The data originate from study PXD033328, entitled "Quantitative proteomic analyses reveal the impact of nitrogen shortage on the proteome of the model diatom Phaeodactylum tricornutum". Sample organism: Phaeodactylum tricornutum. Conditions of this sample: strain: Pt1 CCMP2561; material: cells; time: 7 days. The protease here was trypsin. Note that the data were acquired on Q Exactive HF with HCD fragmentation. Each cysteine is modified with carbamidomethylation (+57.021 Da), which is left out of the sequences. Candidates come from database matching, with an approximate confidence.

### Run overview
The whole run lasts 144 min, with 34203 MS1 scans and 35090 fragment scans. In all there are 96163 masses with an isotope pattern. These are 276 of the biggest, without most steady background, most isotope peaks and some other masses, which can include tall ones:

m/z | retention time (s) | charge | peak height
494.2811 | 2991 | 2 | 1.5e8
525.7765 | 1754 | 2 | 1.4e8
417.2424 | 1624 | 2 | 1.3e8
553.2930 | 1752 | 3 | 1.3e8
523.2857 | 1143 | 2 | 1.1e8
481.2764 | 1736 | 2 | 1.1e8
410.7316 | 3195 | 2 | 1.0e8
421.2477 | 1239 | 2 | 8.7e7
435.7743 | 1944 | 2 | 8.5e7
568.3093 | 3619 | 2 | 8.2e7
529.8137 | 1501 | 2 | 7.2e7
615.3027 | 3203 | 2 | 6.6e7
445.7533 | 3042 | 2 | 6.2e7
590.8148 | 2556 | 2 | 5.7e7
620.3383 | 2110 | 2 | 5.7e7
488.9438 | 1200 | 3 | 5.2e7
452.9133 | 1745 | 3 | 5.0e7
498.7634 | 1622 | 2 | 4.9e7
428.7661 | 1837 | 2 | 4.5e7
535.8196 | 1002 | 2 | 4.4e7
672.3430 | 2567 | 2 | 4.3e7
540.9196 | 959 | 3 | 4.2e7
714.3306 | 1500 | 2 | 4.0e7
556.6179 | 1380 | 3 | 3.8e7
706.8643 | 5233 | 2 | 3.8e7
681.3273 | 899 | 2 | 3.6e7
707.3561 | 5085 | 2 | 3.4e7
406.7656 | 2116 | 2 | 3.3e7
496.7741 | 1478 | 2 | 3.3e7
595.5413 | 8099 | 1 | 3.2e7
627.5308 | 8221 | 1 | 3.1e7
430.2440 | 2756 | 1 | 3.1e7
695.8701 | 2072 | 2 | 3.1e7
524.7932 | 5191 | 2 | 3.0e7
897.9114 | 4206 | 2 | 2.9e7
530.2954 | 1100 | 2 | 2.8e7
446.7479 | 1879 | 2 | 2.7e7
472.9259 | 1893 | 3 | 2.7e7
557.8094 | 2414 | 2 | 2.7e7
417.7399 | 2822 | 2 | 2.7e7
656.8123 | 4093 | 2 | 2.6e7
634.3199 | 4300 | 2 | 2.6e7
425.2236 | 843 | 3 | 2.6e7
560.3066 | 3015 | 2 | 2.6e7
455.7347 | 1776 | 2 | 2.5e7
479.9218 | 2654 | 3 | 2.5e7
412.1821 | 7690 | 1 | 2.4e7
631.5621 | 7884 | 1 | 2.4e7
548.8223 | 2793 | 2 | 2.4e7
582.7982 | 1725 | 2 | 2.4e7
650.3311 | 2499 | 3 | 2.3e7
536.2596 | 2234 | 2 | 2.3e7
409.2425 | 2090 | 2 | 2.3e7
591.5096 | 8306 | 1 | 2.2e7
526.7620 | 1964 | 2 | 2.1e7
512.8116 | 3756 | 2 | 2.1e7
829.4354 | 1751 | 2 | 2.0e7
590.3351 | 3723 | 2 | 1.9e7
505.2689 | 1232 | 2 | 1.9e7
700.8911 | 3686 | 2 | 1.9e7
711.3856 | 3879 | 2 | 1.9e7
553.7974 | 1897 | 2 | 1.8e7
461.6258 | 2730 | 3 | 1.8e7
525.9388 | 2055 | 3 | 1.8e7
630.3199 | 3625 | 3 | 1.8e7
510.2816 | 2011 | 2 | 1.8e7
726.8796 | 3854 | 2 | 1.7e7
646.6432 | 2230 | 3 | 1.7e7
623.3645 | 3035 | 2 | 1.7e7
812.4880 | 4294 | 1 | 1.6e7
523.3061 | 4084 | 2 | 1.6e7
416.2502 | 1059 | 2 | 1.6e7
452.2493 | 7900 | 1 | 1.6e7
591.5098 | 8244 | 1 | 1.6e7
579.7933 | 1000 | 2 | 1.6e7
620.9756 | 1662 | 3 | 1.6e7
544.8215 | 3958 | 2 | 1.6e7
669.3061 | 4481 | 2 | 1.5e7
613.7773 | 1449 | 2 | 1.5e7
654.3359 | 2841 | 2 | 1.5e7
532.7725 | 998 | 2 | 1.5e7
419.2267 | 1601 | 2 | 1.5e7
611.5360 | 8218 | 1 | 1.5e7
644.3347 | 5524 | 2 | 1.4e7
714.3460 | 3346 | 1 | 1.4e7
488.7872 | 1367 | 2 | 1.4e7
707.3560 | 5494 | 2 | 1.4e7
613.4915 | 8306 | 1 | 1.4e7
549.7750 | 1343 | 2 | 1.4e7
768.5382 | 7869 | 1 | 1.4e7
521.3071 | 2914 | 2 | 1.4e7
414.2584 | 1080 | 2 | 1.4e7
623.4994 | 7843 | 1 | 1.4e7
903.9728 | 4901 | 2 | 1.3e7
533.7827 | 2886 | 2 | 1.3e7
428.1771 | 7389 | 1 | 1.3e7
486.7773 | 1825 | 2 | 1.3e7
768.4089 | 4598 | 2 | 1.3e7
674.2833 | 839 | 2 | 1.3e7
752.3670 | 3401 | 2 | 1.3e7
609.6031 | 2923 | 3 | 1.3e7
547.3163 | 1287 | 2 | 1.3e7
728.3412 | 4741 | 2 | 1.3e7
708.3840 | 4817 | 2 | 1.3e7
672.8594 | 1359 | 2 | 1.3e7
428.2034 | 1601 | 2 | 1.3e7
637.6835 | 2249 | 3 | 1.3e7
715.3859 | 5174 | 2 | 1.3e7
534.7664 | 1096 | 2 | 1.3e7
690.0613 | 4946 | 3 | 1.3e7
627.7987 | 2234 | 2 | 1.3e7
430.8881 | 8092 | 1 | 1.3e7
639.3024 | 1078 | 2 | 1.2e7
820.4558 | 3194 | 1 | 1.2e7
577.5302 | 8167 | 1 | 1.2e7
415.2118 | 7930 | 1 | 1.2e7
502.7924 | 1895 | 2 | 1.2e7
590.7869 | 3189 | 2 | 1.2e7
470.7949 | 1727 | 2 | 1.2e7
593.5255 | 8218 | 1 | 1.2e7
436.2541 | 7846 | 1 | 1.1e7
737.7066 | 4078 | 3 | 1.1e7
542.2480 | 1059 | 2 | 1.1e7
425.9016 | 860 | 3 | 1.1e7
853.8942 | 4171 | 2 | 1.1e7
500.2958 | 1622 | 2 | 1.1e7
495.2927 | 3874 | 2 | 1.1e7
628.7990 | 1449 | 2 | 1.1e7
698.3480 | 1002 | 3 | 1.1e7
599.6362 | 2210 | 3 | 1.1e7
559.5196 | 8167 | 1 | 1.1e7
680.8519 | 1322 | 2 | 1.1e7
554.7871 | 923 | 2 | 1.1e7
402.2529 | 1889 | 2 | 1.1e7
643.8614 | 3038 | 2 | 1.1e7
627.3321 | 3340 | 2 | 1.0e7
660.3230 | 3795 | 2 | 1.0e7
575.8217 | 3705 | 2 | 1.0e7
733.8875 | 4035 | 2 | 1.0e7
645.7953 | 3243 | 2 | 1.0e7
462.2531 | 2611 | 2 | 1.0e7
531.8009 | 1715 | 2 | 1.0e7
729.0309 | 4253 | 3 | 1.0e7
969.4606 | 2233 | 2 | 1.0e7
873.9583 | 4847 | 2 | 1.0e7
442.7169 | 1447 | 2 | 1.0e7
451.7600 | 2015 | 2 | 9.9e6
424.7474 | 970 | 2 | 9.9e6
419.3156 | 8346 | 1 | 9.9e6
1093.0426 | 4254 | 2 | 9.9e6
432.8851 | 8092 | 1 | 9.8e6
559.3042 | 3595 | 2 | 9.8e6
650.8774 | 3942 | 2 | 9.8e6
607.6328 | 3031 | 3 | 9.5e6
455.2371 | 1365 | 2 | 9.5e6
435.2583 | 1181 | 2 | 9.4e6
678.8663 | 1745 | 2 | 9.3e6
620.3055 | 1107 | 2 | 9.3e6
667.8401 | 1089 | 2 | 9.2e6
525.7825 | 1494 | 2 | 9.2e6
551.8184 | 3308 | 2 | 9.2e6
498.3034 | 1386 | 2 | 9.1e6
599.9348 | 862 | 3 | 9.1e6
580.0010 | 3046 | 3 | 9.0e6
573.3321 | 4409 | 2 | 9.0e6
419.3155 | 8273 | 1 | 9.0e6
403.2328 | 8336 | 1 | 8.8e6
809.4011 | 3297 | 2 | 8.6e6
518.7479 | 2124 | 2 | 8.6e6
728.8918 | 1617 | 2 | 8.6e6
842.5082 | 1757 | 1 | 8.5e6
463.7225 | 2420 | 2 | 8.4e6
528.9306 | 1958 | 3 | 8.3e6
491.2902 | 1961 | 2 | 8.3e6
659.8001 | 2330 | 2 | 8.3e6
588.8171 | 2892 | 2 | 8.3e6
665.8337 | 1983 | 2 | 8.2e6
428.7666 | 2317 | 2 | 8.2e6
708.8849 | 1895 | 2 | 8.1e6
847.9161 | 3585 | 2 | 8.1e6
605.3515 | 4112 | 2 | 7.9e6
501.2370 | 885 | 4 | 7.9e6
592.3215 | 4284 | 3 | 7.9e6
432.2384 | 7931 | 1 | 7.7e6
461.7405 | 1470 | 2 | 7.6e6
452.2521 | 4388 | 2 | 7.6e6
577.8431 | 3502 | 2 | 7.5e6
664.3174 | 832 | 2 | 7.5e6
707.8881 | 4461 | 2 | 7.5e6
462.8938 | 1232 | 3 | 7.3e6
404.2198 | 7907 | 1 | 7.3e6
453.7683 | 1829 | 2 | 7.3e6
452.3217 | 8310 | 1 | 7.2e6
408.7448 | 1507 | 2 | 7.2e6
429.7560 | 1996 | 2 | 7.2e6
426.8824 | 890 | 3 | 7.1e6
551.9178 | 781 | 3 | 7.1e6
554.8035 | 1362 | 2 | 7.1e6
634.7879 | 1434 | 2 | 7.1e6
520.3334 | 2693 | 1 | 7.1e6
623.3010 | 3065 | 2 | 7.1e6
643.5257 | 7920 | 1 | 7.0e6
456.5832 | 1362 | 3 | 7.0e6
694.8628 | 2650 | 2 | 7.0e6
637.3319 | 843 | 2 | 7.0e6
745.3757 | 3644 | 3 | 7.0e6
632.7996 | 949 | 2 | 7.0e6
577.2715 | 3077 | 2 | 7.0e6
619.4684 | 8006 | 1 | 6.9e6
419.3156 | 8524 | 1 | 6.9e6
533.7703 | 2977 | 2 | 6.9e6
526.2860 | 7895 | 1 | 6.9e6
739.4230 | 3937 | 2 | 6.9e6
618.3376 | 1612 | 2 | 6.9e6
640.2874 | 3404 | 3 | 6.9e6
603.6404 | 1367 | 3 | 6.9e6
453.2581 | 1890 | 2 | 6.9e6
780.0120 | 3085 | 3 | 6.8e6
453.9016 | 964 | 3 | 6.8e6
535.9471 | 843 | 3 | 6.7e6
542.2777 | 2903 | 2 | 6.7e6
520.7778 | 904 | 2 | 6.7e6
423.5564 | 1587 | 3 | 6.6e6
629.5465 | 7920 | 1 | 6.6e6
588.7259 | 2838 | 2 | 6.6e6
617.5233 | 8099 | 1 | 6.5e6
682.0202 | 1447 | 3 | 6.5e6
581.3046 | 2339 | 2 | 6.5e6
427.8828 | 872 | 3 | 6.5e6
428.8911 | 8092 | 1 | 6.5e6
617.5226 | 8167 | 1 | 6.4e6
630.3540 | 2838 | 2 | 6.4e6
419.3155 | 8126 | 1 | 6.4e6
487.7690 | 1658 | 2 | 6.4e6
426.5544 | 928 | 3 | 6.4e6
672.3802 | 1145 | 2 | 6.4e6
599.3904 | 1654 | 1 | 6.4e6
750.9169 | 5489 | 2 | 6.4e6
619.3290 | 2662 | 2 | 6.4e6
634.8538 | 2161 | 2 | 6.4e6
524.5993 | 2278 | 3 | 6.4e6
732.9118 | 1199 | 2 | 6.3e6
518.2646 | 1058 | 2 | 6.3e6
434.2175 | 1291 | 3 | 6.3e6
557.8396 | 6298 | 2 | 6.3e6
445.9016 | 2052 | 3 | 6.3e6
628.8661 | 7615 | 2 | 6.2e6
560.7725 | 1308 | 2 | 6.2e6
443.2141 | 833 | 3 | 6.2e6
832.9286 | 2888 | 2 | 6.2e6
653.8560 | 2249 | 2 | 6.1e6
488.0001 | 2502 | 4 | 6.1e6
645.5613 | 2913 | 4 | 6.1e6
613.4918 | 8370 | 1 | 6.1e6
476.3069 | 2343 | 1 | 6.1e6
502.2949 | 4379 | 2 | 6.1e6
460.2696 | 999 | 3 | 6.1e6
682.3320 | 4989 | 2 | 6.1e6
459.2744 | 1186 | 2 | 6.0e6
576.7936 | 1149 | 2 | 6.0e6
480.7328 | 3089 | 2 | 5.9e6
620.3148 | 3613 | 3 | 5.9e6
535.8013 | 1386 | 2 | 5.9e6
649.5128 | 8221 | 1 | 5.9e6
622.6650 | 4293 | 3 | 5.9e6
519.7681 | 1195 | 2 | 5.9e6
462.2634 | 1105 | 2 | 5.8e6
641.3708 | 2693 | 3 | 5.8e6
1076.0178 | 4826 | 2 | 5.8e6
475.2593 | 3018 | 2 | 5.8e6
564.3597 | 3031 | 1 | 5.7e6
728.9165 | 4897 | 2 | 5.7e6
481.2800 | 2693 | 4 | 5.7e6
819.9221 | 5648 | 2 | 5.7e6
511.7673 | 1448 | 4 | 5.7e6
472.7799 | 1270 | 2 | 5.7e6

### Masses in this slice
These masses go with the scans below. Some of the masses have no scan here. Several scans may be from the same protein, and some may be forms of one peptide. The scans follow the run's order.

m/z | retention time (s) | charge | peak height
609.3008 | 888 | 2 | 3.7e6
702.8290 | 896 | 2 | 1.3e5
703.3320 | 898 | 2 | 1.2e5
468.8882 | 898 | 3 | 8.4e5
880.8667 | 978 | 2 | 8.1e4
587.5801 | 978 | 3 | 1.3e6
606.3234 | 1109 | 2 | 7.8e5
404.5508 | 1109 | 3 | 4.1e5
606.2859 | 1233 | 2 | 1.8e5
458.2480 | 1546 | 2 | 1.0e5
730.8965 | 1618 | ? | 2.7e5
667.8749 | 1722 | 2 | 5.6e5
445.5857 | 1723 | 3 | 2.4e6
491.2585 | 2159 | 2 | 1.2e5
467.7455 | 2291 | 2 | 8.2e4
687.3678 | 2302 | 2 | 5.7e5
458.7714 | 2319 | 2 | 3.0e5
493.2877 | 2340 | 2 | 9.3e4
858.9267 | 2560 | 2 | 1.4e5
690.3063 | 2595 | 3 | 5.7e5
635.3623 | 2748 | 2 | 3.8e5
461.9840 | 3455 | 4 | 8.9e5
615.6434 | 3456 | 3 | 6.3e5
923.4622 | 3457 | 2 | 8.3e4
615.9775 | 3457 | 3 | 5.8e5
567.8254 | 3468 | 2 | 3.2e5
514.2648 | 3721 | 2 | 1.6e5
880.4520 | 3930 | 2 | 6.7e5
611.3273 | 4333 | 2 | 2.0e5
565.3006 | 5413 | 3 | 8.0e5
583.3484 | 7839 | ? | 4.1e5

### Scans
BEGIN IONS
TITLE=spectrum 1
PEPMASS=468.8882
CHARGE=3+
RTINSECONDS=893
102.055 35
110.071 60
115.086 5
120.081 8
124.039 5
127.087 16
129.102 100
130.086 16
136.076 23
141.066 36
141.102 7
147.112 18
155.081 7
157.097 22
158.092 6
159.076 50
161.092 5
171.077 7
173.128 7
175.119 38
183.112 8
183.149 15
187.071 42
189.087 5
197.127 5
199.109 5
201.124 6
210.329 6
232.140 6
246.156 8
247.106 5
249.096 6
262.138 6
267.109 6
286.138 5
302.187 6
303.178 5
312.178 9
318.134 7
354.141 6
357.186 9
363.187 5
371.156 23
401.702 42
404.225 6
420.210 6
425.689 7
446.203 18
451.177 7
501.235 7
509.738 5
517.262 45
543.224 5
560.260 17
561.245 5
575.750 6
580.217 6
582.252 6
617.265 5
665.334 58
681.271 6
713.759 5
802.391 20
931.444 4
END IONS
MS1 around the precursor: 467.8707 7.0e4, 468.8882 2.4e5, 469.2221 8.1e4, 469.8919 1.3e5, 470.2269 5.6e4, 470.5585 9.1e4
Annotated peaks:
  175.119 y1
  232.140 y2
  303.178 y3
  404.225 y4
  665.334 y6
  802.391 y7
  401.702 y7^2
  931.444 y8
  509.738 y9^2
  560.260 y10^2
  187.071 b2
  286.138 b3
  158.092 y1-17
  501.235 y5-17
  543.224 b10-17^2
  159.076 a2
  354.141 internal-SEH
  102.055 imm E
  110.071 imm H
  120.081 imm F
Proposed sequence: GEVTSEHFNTAGR [0.99]
Source protein: Urea transporter (PHATRDRAFT_20424, B7FZW5)

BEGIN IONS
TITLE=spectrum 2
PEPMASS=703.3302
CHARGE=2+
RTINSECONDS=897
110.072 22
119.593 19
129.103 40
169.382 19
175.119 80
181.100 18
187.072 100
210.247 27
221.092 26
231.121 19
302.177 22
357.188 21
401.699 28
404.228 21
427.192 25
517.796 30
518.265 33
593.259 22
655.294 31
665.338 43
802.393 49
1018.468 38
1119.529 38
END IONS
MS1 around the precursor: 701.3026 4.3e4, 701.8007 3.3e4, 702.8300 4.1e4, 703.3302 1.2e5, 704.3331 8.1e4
Annotated peaks:
  175.119 y1
  404.228 y4
  518.265 y5
  665.338 y6
  802.393 y7
  401.699 y7^2
  1018.468 y9
  1119.529 y10
  187.072 b2
  110.072 imm H
Proposed sequence: GEVTSEHFNTAGR with an M+1 precursor [0.99]
Source protein: Urea transporter (PHATRDRAFT_20424, B7FZW5)

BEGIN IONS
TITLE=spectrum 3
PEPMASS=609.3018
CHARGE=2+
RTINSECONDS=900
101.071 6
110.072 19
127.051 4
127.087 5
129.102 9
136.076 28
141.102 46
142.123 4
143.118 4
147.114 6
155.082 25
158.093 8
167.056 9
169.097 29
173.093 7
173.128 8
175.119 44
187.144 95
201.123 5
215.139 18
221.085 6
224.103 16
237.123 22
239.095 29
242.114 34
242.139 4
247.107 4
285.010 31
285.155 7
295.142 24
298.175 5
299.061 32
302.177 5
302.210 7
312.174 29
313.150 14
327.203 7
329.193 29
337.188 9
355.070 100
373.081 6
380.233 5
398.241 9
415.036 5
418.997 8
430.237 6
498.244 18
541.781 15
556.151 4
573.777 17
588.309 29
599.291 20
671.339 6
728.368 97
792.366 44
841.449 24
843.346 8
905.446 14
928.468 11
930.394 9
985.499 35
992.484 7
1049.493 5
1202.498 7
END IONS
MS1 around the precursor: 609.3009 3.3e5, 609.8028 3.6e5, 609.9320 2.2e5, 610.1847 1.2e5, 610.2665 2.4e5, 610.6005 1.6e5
Annotated peaks:
  175.119 y1
  329.193 y3
  430.237 y4
  588.309 y6
  792.366 y8
  905.446 y9
  992.484 y10
  1049.493 y11
  573.777 y12^2
  169.097 b2
  313.150 b4
  158.093 y1-17
  728.368 y8-64
  841.449 y9-64
  985.499 y11-64
  541.781 y12-64^2
  295.142 b4-18
  141.102 a2
  285.155 a4
  224.103 internal-PGS-18
  242.114 internal-PGS
Proposed sequence: APGSIGM(+15.99)GTTPGR [0.99]
Source protein: Large ribosomal subunit protein uL3c (rpl3, A0T0H8)

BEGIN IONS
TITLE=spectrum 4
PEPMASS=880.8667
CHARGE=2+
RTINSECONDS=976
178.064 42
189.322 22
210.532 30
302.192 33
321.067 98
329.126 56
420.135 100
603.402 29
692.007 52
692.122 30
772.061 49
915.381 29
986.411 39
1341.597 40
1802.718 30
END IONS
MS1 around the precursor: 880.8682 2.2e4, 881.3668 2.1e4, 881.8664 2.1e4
Annotated peaks:
  915.381 y7
  986.411 y8
  1341.597 y12
  321.067 b2
  420.135 b3
Proposed sequence: CCVLGNAAHCEQADR [0.90]
Source protein: Ribosomal protein (PTTT1_LOCUS25626, A0A8J9X2Z5)

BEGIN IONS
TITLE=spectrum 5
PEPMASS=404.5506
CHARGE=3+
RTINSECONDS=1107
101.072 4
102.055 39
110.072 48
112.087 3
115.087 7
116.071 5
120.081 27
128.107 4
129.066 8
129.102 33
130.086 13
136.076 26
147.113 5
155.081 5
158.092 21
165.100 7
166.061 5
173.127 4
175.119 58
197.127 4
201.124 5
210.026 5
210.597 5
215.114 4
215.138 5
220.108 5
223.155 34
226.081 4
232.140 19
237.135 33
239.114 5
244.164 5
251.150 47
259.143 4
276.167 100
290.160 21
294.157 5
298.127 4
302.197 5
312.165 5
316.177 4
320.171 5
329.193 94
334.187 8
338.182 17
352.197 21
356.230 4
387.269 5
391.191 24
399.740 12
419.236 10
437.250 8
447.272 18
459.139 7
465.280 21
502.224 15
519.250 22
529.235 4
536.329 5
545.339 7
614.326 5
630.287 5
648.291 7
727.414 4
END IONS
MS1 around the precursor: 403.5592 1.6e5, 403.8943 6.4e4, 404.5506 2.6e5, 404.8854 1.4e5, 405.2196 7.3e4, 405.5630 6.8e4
Annotated peaks:
  175.119 y1
  276.167 y2
  391.191 y3
  519.250 y4
  648.291 y5
  251.150 b2
  352.197 b3
  465.280 b4
  158.092 y1-17
  259.143 y2-17
  502.224 y4-17
  630.287 y5-18
  334.187 b3-18
  447.272 b4-18
  223.155 a2
  197.127 internal-IT-18
  215.138 internal-IT
  101.072 imm Q
  102.055 imm E
  110.072 imm H
  112.087 imm R-17
Proposed sequence: HITLVEQDTR [0.99]
Source protein: Urea transporter (PHATRDRAFT_20424, B7FZW5)

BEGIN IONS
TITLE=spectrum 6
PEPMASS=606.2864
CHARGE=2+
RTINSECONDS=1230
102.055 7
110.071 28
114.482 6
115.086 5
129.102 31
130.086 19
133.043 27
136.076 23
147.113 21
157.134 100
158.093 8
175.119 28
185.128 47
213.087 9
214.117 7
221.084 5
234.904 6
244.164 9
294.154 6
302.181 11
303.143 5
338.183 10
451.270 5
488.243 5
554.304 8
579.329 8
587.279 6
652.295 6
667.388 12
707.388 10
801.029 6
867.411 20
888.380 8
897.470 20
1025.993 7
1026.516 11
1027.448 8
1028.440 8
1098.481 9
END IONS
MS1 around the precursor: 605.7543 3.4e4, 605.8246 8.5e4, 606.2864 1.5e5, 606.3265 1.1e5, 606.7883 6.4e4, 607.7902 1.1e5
Annotated peaks:
  175.119 y1
  338.183 y2
  451.270 y3
  579.329 y4
  707.388 y5
  867.411 y6
  1027.448 y7
  1098.481 y8
  185.128 b2
  158.093 y1-17
  157.134 a2
  133.043 imm C(cam)
  136.076 imm Y
Proposed sequence: LACCQQIYR [0.99]
Source protein: Uncharacterized protein (PTTT1_LOCUS55682, A0A8J9X813)

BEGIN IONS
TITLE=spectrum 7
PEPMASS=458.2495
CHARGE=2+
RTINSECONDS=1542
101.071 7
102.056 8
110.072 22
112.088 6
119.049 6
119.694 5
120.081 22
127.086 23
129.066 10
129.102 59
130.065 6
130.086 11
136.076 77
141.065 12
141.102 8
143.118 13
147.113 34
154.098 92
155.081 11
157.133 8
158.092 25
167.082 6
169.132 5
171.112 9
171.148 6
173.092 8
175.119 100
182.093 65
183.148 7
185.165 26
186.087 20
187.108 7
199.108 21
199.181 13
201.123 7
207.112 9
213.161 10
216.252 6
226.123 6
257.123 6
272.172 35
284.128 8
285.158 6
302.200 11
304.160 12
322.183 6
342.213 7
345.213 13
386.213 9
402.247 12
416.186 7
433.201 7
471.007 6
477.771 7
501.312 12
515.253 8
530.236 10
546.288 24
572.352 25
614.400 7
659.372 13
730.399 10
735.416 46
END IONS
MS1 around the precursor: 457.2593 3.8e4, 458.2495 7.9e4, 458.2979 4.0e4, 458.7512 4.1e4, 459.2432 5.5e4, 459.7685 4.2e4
Annotated peaks:
  175.119 y1
  304.160 y2
  433.201 y3
  546.288 y4
  659.372 y5
  730.399 y6
  186.087 b3
  257.123 b4
  158.092 a3
  102.056 imm E
  112.088 imm R-17
Proposed sequence: GGAALLEER [0.99]
Source protein: Sm protein B (PTTT1_LOCUS53492, A0A8J9TGD6)

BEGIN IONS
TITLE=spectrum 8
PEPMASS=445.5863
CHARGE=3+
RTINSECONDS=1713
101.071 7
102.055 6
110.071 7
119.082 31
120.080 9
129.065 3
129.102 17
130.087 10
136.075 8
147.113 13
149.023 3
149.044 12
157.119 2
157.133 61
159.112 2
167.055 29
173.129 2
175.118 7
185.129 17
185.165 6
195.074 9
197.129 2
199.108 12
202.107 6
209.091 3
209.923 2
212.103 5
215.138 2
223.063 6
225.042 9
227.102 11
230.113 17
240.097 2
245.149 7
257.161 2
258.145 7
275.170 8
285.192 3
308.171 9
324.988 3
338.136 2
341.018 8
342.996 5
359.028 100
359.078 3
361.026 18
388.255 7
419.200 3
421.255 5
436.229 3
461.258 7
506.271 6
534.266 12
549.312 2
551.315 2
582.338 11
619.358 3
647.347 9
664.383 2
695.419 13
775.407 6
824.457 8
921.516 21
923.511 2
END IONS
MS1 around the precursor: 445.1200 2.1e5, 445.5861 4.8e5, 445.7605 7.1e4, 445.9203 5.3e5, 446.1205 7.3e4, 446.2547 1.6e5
Annotated peaks:
  147.113 y1
  275.170 y2
  388.255 y3
  582.338 y5
  695.419 y6
  824.457 y7
  921.516 y8
  461.258 y8^2
  185.129 b2
  129.102 y1-18
  130.087 y1-17
  257.161 y2-18
  258.145 y2-17
  157.133 a2
  308.171 internal-LGH
  421.255 internal-LGHL
  436.229 internal-GHLQ
  534.266 internal-PELGH
  647.347 internal-PELGHL
  101.071 imm Q
  102.055 imm E
  110.071 imm H
Proposed sequence: ALTQPELGHLQK [0.99]
Source protein: Large ribosomal subunit protein uL3c (rpl3, A0T0H8)

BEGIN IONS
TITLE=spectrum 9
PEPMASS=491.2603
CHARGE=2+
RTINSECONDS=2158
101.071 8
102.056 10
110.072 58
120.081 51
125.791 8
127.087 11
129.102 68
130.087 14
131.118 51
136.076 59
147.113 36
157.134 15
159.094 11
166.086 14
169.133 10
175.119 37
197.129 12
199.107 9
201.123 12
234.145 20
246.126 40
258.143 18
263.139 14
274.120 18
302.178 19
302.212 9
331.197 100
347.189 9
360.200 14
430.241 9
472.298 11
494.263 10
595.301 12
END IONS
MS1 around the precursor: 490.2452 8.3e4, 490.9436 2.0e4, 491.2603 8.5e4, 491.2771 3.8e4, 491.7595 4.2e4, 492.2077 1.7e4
Annotated peaks:
  147.113 y1
  234.145 y2
  331.197 y3
  494.263 y4
  595.301 y5
  274.120 b2
  129.102 y1-18
  130.087 y1-17
  246.126 a2
  136.076 imm Y
Proposed sequence: LCLTYPSK [0.90]
Source protein: Coatomer subunit gamma (COPgamma, B5Y4T4)

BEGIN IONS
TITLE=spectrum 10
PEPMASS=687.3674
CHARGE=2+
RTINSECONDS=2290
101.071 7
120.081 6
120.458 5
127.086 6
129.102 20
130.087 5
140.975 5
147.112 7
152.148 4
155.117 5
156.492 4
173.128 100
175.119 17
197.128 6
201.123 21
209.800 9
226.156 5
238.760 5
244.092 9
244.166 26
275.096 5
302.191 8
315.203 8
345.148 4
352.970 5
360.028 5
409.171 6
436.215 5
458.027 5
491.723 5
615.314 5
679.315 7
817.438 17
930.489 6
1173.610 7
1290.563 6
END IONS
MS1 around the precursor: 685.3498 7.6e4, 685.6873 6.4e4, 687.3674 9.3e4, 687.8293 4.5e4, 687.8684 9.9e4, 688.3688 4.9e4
Annotated peaks:
  147.112 y1
  244.166 y2
  315.203 y3
  817.438 y9
  1173.610 y13
  201.123 b2
  129.102 y1-18
  130.087 y1-17
  226.156 y2-18
  173.128 a2
  244.092 internal-GGE
Proposed sequence: TVGGEIGSASSLAPK [0.90]
Source protein: 60S ribosomal protein L12 (PTTT1_LOCUS18237, A0A8J9TB18)

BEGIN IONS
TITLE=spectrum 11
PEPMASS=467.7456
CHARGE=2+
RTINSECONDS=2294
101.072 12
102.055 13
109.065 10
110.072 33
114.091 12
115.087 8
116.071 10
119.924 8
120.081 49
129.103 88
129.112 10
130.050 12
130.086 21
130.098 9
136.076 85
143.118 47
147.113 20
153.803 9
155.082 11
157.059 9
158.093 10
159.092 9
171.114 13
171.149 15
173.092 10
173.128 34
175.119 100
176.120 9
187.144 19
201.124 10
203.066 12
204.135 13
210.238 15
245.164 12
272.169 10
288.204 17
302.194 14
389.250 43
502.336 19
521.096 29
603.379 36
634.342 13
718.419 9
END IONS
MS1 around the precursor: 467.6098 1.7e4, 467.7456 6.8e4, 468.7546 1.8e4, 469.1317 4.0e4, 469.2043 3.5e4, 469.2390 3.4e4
Annotated peaks:
  175.119 y1
  288.204 y2
  389.250 y3
  502.336 y4
  603.379 y5
  302.194 y5^2
  718.419 y6
  130.050 b1
  158.093 y1-17
  102.055 a1
  129.112 imm R
Proposed sequence: (+42.01)-SSDTLTLR [0.99]
Source protein: Uncharacterized protein (PHATRDRAFT_28694, B7G365)

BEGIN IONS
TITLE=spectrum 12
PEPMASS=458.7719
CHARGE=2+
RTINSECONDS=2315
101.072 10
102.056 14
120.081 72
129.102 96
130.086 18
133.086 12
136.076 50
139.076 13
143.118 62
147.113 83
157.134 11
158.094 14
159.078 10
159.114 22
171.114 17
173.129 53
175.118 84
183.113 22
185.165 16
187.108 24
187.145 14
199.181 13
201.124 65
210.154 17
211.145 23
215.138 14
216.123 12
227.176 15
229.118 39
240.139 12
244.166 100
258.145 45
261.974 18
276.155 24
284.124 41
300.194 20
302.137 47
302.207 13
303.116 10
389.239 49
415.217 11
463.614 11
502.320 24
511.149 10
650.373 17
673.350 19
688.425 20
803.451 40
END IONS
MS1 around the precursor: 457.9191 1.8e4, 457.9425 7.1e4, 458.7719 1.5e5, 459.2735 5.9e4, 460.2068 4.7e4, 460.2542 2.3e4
Annotated peaks:
  147.113 y1
  276.155 y2
  389.239 y3
  502.320 y4
  688.425 y6
  803.451 y7
  229.118 b2
  415.217 b4
  129.102 y1-18
  130.086 y1-17
  258.145 y2-18
  201.124 a2
  284.124 internal-DSV-18
  300.194 internal-SVL
  302.137 internal-DSV
  102.056 imm E
Proposed sequence: LDSVLLEK [0.99]
Source protein: Ribosomal protein (PTTT1_LOCUS25626, A0A8J9X2Z5)

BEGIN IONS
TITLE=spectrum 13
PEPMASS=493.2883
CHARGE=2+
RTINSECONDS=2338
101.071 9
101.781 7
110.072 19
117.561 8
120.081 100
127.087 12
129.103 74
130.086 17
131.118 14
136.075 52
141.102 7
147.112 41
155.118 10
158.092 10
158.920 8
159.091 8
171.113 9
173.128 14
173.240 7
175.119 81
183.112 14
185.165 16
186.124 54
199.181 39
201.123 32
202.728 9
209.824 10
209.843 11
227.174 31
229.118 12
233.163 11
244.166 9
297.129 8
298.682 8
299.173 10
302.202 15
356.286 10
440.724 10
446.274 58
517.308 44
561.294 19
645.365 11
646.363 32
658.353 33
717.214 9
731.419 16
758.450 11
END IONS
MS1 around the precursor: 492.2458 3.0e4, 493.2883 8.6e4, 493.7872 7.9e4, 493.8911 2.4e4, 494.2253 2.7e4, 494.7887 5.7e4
Annotated peaks:
  175.119 y1
  446.274 y4
  561.294 y5
  658.353 y6
  227.174 b2
  158.092 y1-17
  199.181 a2
Proposed sequence: ILTPDLGTR [0.85]
Source protein: Oxidation resistance protein 1 (PTTT1_LOCUS22767, A0A8J9S6W2)

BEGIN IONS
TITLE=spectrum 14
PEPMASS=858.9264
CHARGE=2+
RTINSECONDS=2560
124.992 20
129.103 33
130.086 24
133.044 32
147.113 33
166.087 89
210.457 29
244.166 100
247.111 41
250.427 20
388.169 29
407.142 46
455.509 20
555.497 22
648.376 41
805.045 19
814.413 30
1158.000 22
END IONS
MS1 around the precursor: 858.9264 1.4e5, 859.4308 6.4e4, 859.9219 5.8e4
Annotated peaks:
  147.113 y1
  244.166 y2
  814.413 y8
  247.111 b2
  407.142 b3
  129.103 y1-18
  130.086 y1-17
  133.044 imm C(cam)
Proposed sequence: VM(+15.99)CLNVAVGNVGQDPK [0.90]
Source protein: Ribosomal protein (PTTT1_LOCUS25626, A0A8J9X2Z5)

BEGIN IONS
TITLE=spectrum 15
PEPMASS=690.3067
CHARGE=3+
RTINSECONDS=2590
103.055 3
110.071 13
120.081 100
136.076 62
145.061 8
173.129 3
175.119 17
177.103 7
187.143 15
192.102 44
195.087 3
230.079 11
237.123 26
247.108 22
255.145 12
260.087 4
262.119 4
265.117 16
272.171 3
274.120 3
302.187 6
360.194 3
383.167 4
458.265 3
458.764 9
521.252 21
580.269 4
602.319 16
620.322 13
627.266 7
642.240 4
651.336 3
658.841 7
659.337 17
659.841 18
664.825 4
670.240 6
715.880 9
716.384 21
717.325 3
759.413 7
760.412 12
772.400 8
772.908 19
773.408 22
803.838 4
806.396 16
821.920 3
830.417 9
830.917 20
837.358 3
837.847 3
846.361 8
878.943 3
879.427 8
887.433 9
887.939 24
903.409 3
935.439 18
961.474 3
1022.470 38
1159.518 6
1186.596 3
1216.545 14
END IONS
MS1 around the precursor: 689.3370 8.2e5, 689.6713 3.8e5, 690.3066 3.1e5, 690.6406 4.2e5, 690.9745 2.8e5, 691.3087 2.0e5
Annotated peaks:
  175.119 y1
  521.252 y4
  620.322 y5
  806.396 y6
  935.439 y7
  1022.470 y8
  1159.518 y9
  580.269 y9^2
  1216.545 y10
  846.361 y15^2
  265.117 b2
  837.358 y15-18^2
  837.847 y15-17^2
  247.108 b2-18
  360.194 b3-18
  237.123 a2
  260.087 internal-SGD
  110.071 imm H
  136.076 imm Y
Proposed sequence: YTISGDSEGHSEWVSCVR [0.99]
Source protein: Uncharacterized protein (PHATRDRAFT_28694, B7G365)

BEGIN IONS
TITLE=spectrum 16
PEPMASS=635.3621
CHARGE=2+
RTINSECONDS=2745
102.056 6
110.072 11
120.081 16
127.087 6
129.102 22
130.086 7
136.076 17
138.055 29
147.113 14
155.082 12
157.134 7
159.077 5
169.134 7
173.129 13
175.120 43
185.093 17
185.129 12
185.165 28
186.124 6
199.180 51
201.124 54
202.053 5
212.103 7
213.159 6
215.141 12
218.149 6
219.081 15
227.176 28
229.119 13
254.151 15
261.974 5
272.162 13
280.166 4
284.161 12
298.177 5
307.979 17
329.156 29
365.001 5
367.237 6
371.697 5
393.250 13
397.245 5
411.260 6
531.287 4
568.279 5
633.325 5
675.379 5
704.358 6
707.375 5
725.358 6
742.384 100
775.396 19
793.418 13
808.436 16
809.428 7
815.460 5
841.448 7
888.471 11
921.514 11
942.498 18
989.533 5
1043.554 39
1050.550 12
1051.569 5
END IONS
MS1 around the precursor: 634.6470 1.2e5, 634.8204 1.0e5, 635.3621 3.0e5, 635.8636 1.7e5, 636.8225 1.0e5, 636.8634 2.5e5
Annotated peaks:
  175.120 y1
  531.287 y4
  742.384 y6
  371.697 y6^2
  841.448 y7
  942.498 y8
  1043.554 y9
  227.176 b2
  725.358 y6-17
  411.260 b4-18
  199.180 a2
  280.166 internal-TVP-18
  298.177 internal-TVP
Proposed sequence: IITTVPNLQDR [0.99]
Source protein: Uncharacterized protein (PHATRDRAFT_45547, B7FY21)

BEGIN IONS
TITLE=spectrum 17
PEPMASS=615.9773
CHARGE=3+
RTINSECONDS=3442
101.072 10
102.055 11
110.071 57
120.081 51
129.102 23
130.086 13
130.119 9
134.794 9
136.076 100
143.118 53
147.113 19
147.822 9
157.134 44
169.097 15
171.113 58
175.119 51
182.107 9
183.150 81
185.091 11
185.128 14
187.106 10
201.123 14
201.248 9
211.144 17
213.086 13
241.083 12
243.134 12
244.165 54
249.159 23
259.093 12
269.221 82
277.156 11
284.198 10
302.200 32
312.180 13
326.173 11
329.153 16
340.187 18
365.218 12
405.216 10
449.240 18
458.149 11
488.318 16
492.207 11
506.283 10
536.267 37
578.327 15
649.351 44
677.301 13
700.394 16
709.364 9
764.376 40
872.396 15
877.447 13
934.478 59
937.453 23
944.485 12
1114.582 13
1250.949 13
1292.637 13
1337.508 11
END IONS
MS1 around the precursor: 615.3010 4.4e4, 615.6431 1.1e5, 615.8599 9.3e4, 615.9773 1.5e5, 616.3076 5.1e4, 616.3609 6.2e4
Annotated peaks:
  175.119 y1
  312.180 y2
  449.240 y3
  536.267 y4
  649.351 y5
  764.376 y6
  877.447 y7
  934.478 y8
  187.106 a2
  340.187 internal-PLE
  102.055 imm E
  110.071 imm H
Proposed sequence: VDPLEEEVGLDISHHR with an M+1 precursor [0.99]
Source protein: Ammonium transporter (PTTT1_LOCUS10125, A0A8J9X082)

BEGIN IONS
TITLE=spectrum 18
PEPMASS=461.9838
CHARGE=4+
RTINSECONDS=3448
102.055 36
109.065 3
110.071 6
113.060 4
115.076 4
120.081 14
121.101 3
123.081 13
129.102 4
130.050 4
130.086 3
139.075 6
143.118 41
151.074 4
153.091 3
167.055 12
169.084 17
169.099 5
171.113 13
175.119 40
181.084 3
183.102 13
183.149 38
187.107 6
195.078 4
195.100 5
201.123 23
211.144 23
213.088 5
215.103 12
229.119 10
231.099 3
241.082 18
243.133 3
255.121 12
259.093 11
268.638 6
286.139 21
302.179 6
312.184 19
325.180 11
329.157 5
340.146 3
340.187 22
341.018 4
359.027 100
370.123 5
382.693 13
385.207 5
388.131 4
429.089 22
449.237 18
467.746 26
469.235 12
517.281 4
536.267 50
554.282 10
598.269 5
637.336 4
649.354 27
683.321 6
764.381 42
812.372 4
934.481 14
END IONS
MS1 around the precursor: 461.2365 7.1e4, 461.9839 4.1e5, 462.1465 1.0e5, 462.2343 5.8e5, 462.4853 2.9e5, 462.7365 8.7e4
Annotated peaks:
  175.119 y1
  449.237 y3
  536.267 y4
  268.638 y4^2
  649.354 y5
  325.180 y5^2
  764.381 y6
  382.693 y6^2
  934.481 y8
  467.746 y8^2
  517.281 y9^2
  215.103 b2
  554.282 b5
  683.321 b6
  812.372 b7
  187.107 a2
  286.139 internal-EVG
  340.187 internal-PLE
  385.207 internal-VGLD
  598.269 internal-PLEEE
  102.055 imm E
  110.071 imm H
Proposed sequence: VDPLEEEVGLDISHHR [0.99]
Source protein: Ammonium transporter (PTTT1_LOCUS10125, A0A8J9X082)

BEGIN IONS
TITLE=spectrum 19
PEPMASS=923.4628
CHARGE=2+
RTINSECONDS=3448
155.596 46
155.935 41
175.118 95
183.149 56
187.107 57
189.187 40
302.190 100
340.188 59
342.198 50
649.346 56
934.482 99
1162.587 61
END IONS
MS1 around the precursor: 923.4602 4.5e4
Annotated peaks:
  175.118 y1
  649.346 y5
  934.482 y8
  1162.587 y10
  187.107 a2
  340.188 internal-PLE
Proposed sequence: VDPLEEEVGLDISHHR with an M+1 precursor [0.90]
Source protein: Ammonium transporter (PTTT1_LOCUS10125, A0A8J9X082)

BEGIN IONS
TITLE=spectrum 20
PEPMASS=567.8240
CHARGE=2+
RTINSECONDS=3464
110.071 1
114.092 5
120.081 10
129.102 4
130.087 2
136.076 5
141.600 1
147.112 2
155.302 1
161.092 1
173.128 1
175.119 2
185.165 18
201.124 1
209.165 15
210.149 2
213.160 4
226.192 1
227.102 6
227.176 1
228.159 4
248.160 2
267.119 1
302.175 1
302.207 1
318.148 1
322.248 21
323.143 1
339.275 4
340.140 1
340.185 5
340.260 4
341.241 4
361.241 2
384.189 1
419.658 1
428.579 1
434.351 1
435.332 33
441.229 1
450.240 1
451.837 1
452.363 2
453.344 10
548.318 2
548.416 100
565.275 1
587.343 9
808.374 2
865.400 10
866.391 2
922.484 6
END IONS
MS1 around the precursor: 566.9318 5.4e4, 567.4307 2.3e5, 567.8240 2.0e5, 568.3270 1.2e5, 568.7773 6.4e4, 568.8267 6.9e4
Annotated peaks:
  147.112 y1
  248.160 y2
  361.241 y3
  587.343 y5
  922.484 y8
  213.160 b2
  548.318 b5
  129.102 y1-18
  130.087 y1-17
  185.165 a2
  120.081 imm F
Proposed sequence: IVTSFPELTK [0.99]
Source protein: ATP phosphoribosyltransferase (PTTT1_LOCUS27230, A0A8J9TNZ4)

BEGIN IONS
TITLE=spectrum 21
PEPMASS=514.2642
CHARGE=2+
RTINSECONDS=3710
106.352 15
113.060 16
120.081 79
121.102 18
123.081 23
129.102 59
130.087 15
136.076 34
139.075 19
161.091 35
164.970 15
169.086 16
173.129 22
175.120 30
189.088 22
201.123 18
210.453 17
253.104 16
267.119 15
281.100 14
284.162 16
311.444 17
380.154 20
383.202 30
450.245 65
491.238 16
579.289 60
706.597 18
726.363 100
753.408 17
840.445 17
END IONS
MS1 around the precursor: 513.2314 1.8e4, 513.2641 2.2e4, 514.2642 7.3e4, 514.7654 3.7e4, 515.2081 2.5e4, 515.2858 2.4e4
Annotated peaks:
  175.120 y1
  450.245 y4
  579.289 y5
  726.363 y6
  189.088 b2
  284.162 b3-18
  161.091 a2
  173.129 internal-SI-28
  201.123 internal-SI
  120.081 imm F
Proposed sequence: TSIFEGAFR [0.99]
Source protein: HMA domain-containing protein (PTTT1_LOCUS26392, A0A8J9S8C8)

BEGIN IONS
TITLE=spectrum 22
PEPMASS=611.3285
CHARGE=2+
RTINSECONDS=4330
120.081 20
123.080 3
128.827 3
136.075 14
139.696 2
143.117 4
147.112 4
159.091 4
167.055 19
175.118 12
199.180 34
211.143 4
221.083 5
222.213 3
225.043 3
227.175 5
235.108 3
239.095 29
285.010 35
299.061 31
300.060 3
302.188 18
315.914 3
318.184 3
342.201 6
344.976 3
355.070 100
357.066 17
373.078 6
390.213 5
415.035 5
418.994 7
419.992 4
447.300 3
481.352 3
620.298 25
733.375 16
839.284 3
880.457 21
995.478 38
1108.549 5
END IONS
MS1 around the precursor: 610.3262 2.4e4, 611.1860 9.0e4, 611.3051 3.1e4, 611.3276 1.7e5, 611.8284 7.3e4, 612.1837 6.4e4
Annotated peaks:
  175.118 y1
  390.213 y3
  620.298 y5
  733.375 y6
  880.457 y7
  995.478 y8
  1108.549 y9
  227.175 b2
  342.201 b3
  199.180 a2
  120.081 imm F
Proposed sequence: ILDFLTEQSR [0.99]
Source protein: E2F/DP family winged-helix DNA-binding domain-containing protein (E2F2, B7G3S6)

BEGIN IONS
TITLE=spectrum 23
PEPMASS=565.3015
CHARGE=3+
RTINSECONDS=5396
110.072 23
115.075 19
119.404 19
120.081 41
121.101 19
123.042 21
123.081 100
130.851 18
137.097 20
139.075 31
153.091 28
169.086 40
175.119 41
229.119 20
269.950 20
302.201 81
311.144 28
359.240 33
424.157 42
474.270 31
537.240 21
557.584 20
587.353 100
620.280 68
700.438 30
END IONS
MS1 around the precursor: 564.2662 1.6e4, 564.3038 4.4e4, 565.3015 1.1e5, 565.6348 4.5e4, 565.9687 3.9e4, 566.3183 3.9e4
Annotated peaks:
  175.119 y1
  359.240 y3
  474.270 y4
  587.353 y5
  700.438 y6
  424.157 b4
  537.240 b5
  620.280 b6-18
  229.119 internal-LD
  110.072 imm H
Proposed sequence: HDGNLTLDQIIDIAR [0.99]
Source protein: 60S ribosomal protein L12 (PTTT1_LOCUS18237, A0A8J9TB18)

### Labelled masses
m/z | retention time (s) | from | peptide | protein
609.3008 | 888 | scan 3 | APGSIGM(+15.99)GTTPGR | rpl3
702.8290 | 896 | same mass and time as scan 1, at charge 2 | GEVTSEHFNTAGR | Urea transporter (B7FZW5)
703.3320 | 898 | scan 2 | GEVTSEHFNTAGR with an M+1 precursor | Urea transporter (B7FZW5)
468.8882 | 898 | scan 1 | GEVTSEHFNTAGR | Urea transporter (B7FZW5)
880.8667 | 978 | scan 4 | CCVLGNAAHCEQADR | Ribosomal protein (A0A8J9X2Z5)
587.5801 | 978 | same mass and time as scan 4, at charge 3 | CCVLGNAAHCEQADR | Ribosomal protein (A0A8J9X2Z5)
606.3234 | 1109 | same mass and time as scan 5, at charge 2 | HITLVEQDTR | Urea transporter (B7FZW5)
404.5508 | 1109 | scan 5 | HITLVEQDTR | Urea transporter (B7FZW5)
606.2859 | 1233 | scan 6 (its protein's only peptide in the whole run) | LACCQQIYR | Uncharacterized protein (A0A8J9X813) (rests on one peptide)
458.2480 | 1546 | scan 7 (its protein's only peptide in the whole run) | GGAALLEER | Sm protein B (A0A8J9TGD6) (rests on one peptide)
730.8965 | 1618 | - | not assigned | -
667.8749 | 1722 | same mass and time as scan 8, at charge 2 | ALTQPELGHLQK | rpl3
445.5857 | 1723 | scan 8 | ALTQPELGHLQK | rpl3
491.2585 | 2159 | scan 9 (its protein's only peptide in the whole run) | LCLTYPSK | COPgamma (rests on one peptide)
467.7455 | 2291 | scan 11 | (+42.01)-SSDTLTLR | Uncharacterized protein (B7G365)
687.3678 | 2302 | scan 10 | TVGGEIGSASSLAPK | 60S ribosomal protein L12 (A0A8J9TB18)
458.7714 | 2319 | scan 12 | LDSVLLEK | Ribosomal protein (A0A8J9X2Z5)
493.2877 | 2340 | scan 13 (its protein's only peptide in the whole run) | ILTPDLGTR | Oxidation resistance protein 1 (A0A8J9S6W2) (rests on one peptide)
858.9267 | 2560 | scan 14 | VM(+15.99)CLNVAVGNVGQDPK | Ribosomal protein (A0A8J9X2Z5)
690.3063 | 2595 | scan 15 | YTISGDSEGHSEWVSCVR | Uncharacterized protein (B7G365)
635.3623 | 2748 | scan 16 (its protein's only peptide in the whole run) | IITTVPNLQDR | Uncharacterized protein (B7FY21) (rests on one peptide)
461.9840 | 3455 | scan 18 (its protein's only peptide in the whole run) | VDPLEEEVGLDISHHR | Ammonium transporter (A0A8J9X082) (rests on one peptide)
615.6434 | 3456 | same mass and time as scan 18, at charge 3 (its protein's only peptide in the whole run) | VDPLEEEVGLDISHHR | Ammonium transporter (A0A8J9X082) (rests on one peptide)
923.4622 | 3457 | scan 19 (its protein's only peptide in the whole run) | VDPLEEEVGLDISHHR with an M+1 precursor | Ammonium transporter (A0A8J9X082) (rests on one peptide)
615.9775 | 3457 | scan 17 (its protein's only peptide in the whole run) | VDPLEEEVGLDISHHR with an M+1 precursor | Ammonium transporter (A0A8J9X082) (rests on one peptide)
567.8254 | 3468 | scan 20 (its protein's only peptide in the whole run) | IVTSFPELTK | ATP phosphoribosyltransferase (A0A8J9TNZ4) (rests on one peptide)
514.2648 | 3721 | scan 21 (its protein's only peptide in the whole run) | TSIFEGAFR | HMA domain-containing protein (A0A8J9S8C8) (rests on one peptide)
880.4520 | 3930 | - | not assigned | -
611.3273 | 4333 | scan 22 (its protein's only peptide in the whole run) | ILDFLTEQSR | E2F2 (rests on one peptide)
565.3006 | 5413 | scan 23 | HDGNLTLDQIIDIAR | 60S ribosomal protein L12 (A0A8J9TB18)
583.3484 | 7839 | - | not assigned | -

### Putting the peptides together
- Scans 1, 2 and 5: 2 peptides of Urea transporter (PHATRDRAFT_20424, B7FZW5). These scans cover residues 66-78 and 567-576 of its 704 residues.
- Scans 3 and 8: 2 peptides of Large ribosomal subunit protein uL3c (rpl3, A0T0H8). These scans cover residues 60-71 and 142-154 of its 207 residues.
- Scans 4, 12 and 14: 3 peptides of Ribosomal protein (PTTT1_LOCUS25626, A0A8J9X2Z5). These scans cover residues 4-11, 76-90 and 173-188 of its 229 residues.
- Scans 10 and 23: 2 peptides of 60S ribosomal protein L12 (PTTT1_LOCUS18237, A0A8J9TB18). These scans cover residues 16-30 and 99-113 of its 164 residues.
- Scans 11 and 15: 2 peptides of Uncharacterized protein (PHATRDRAFT_28694, B7G365). These scans cover residues 2-9 and 145-162 of its 316 residues.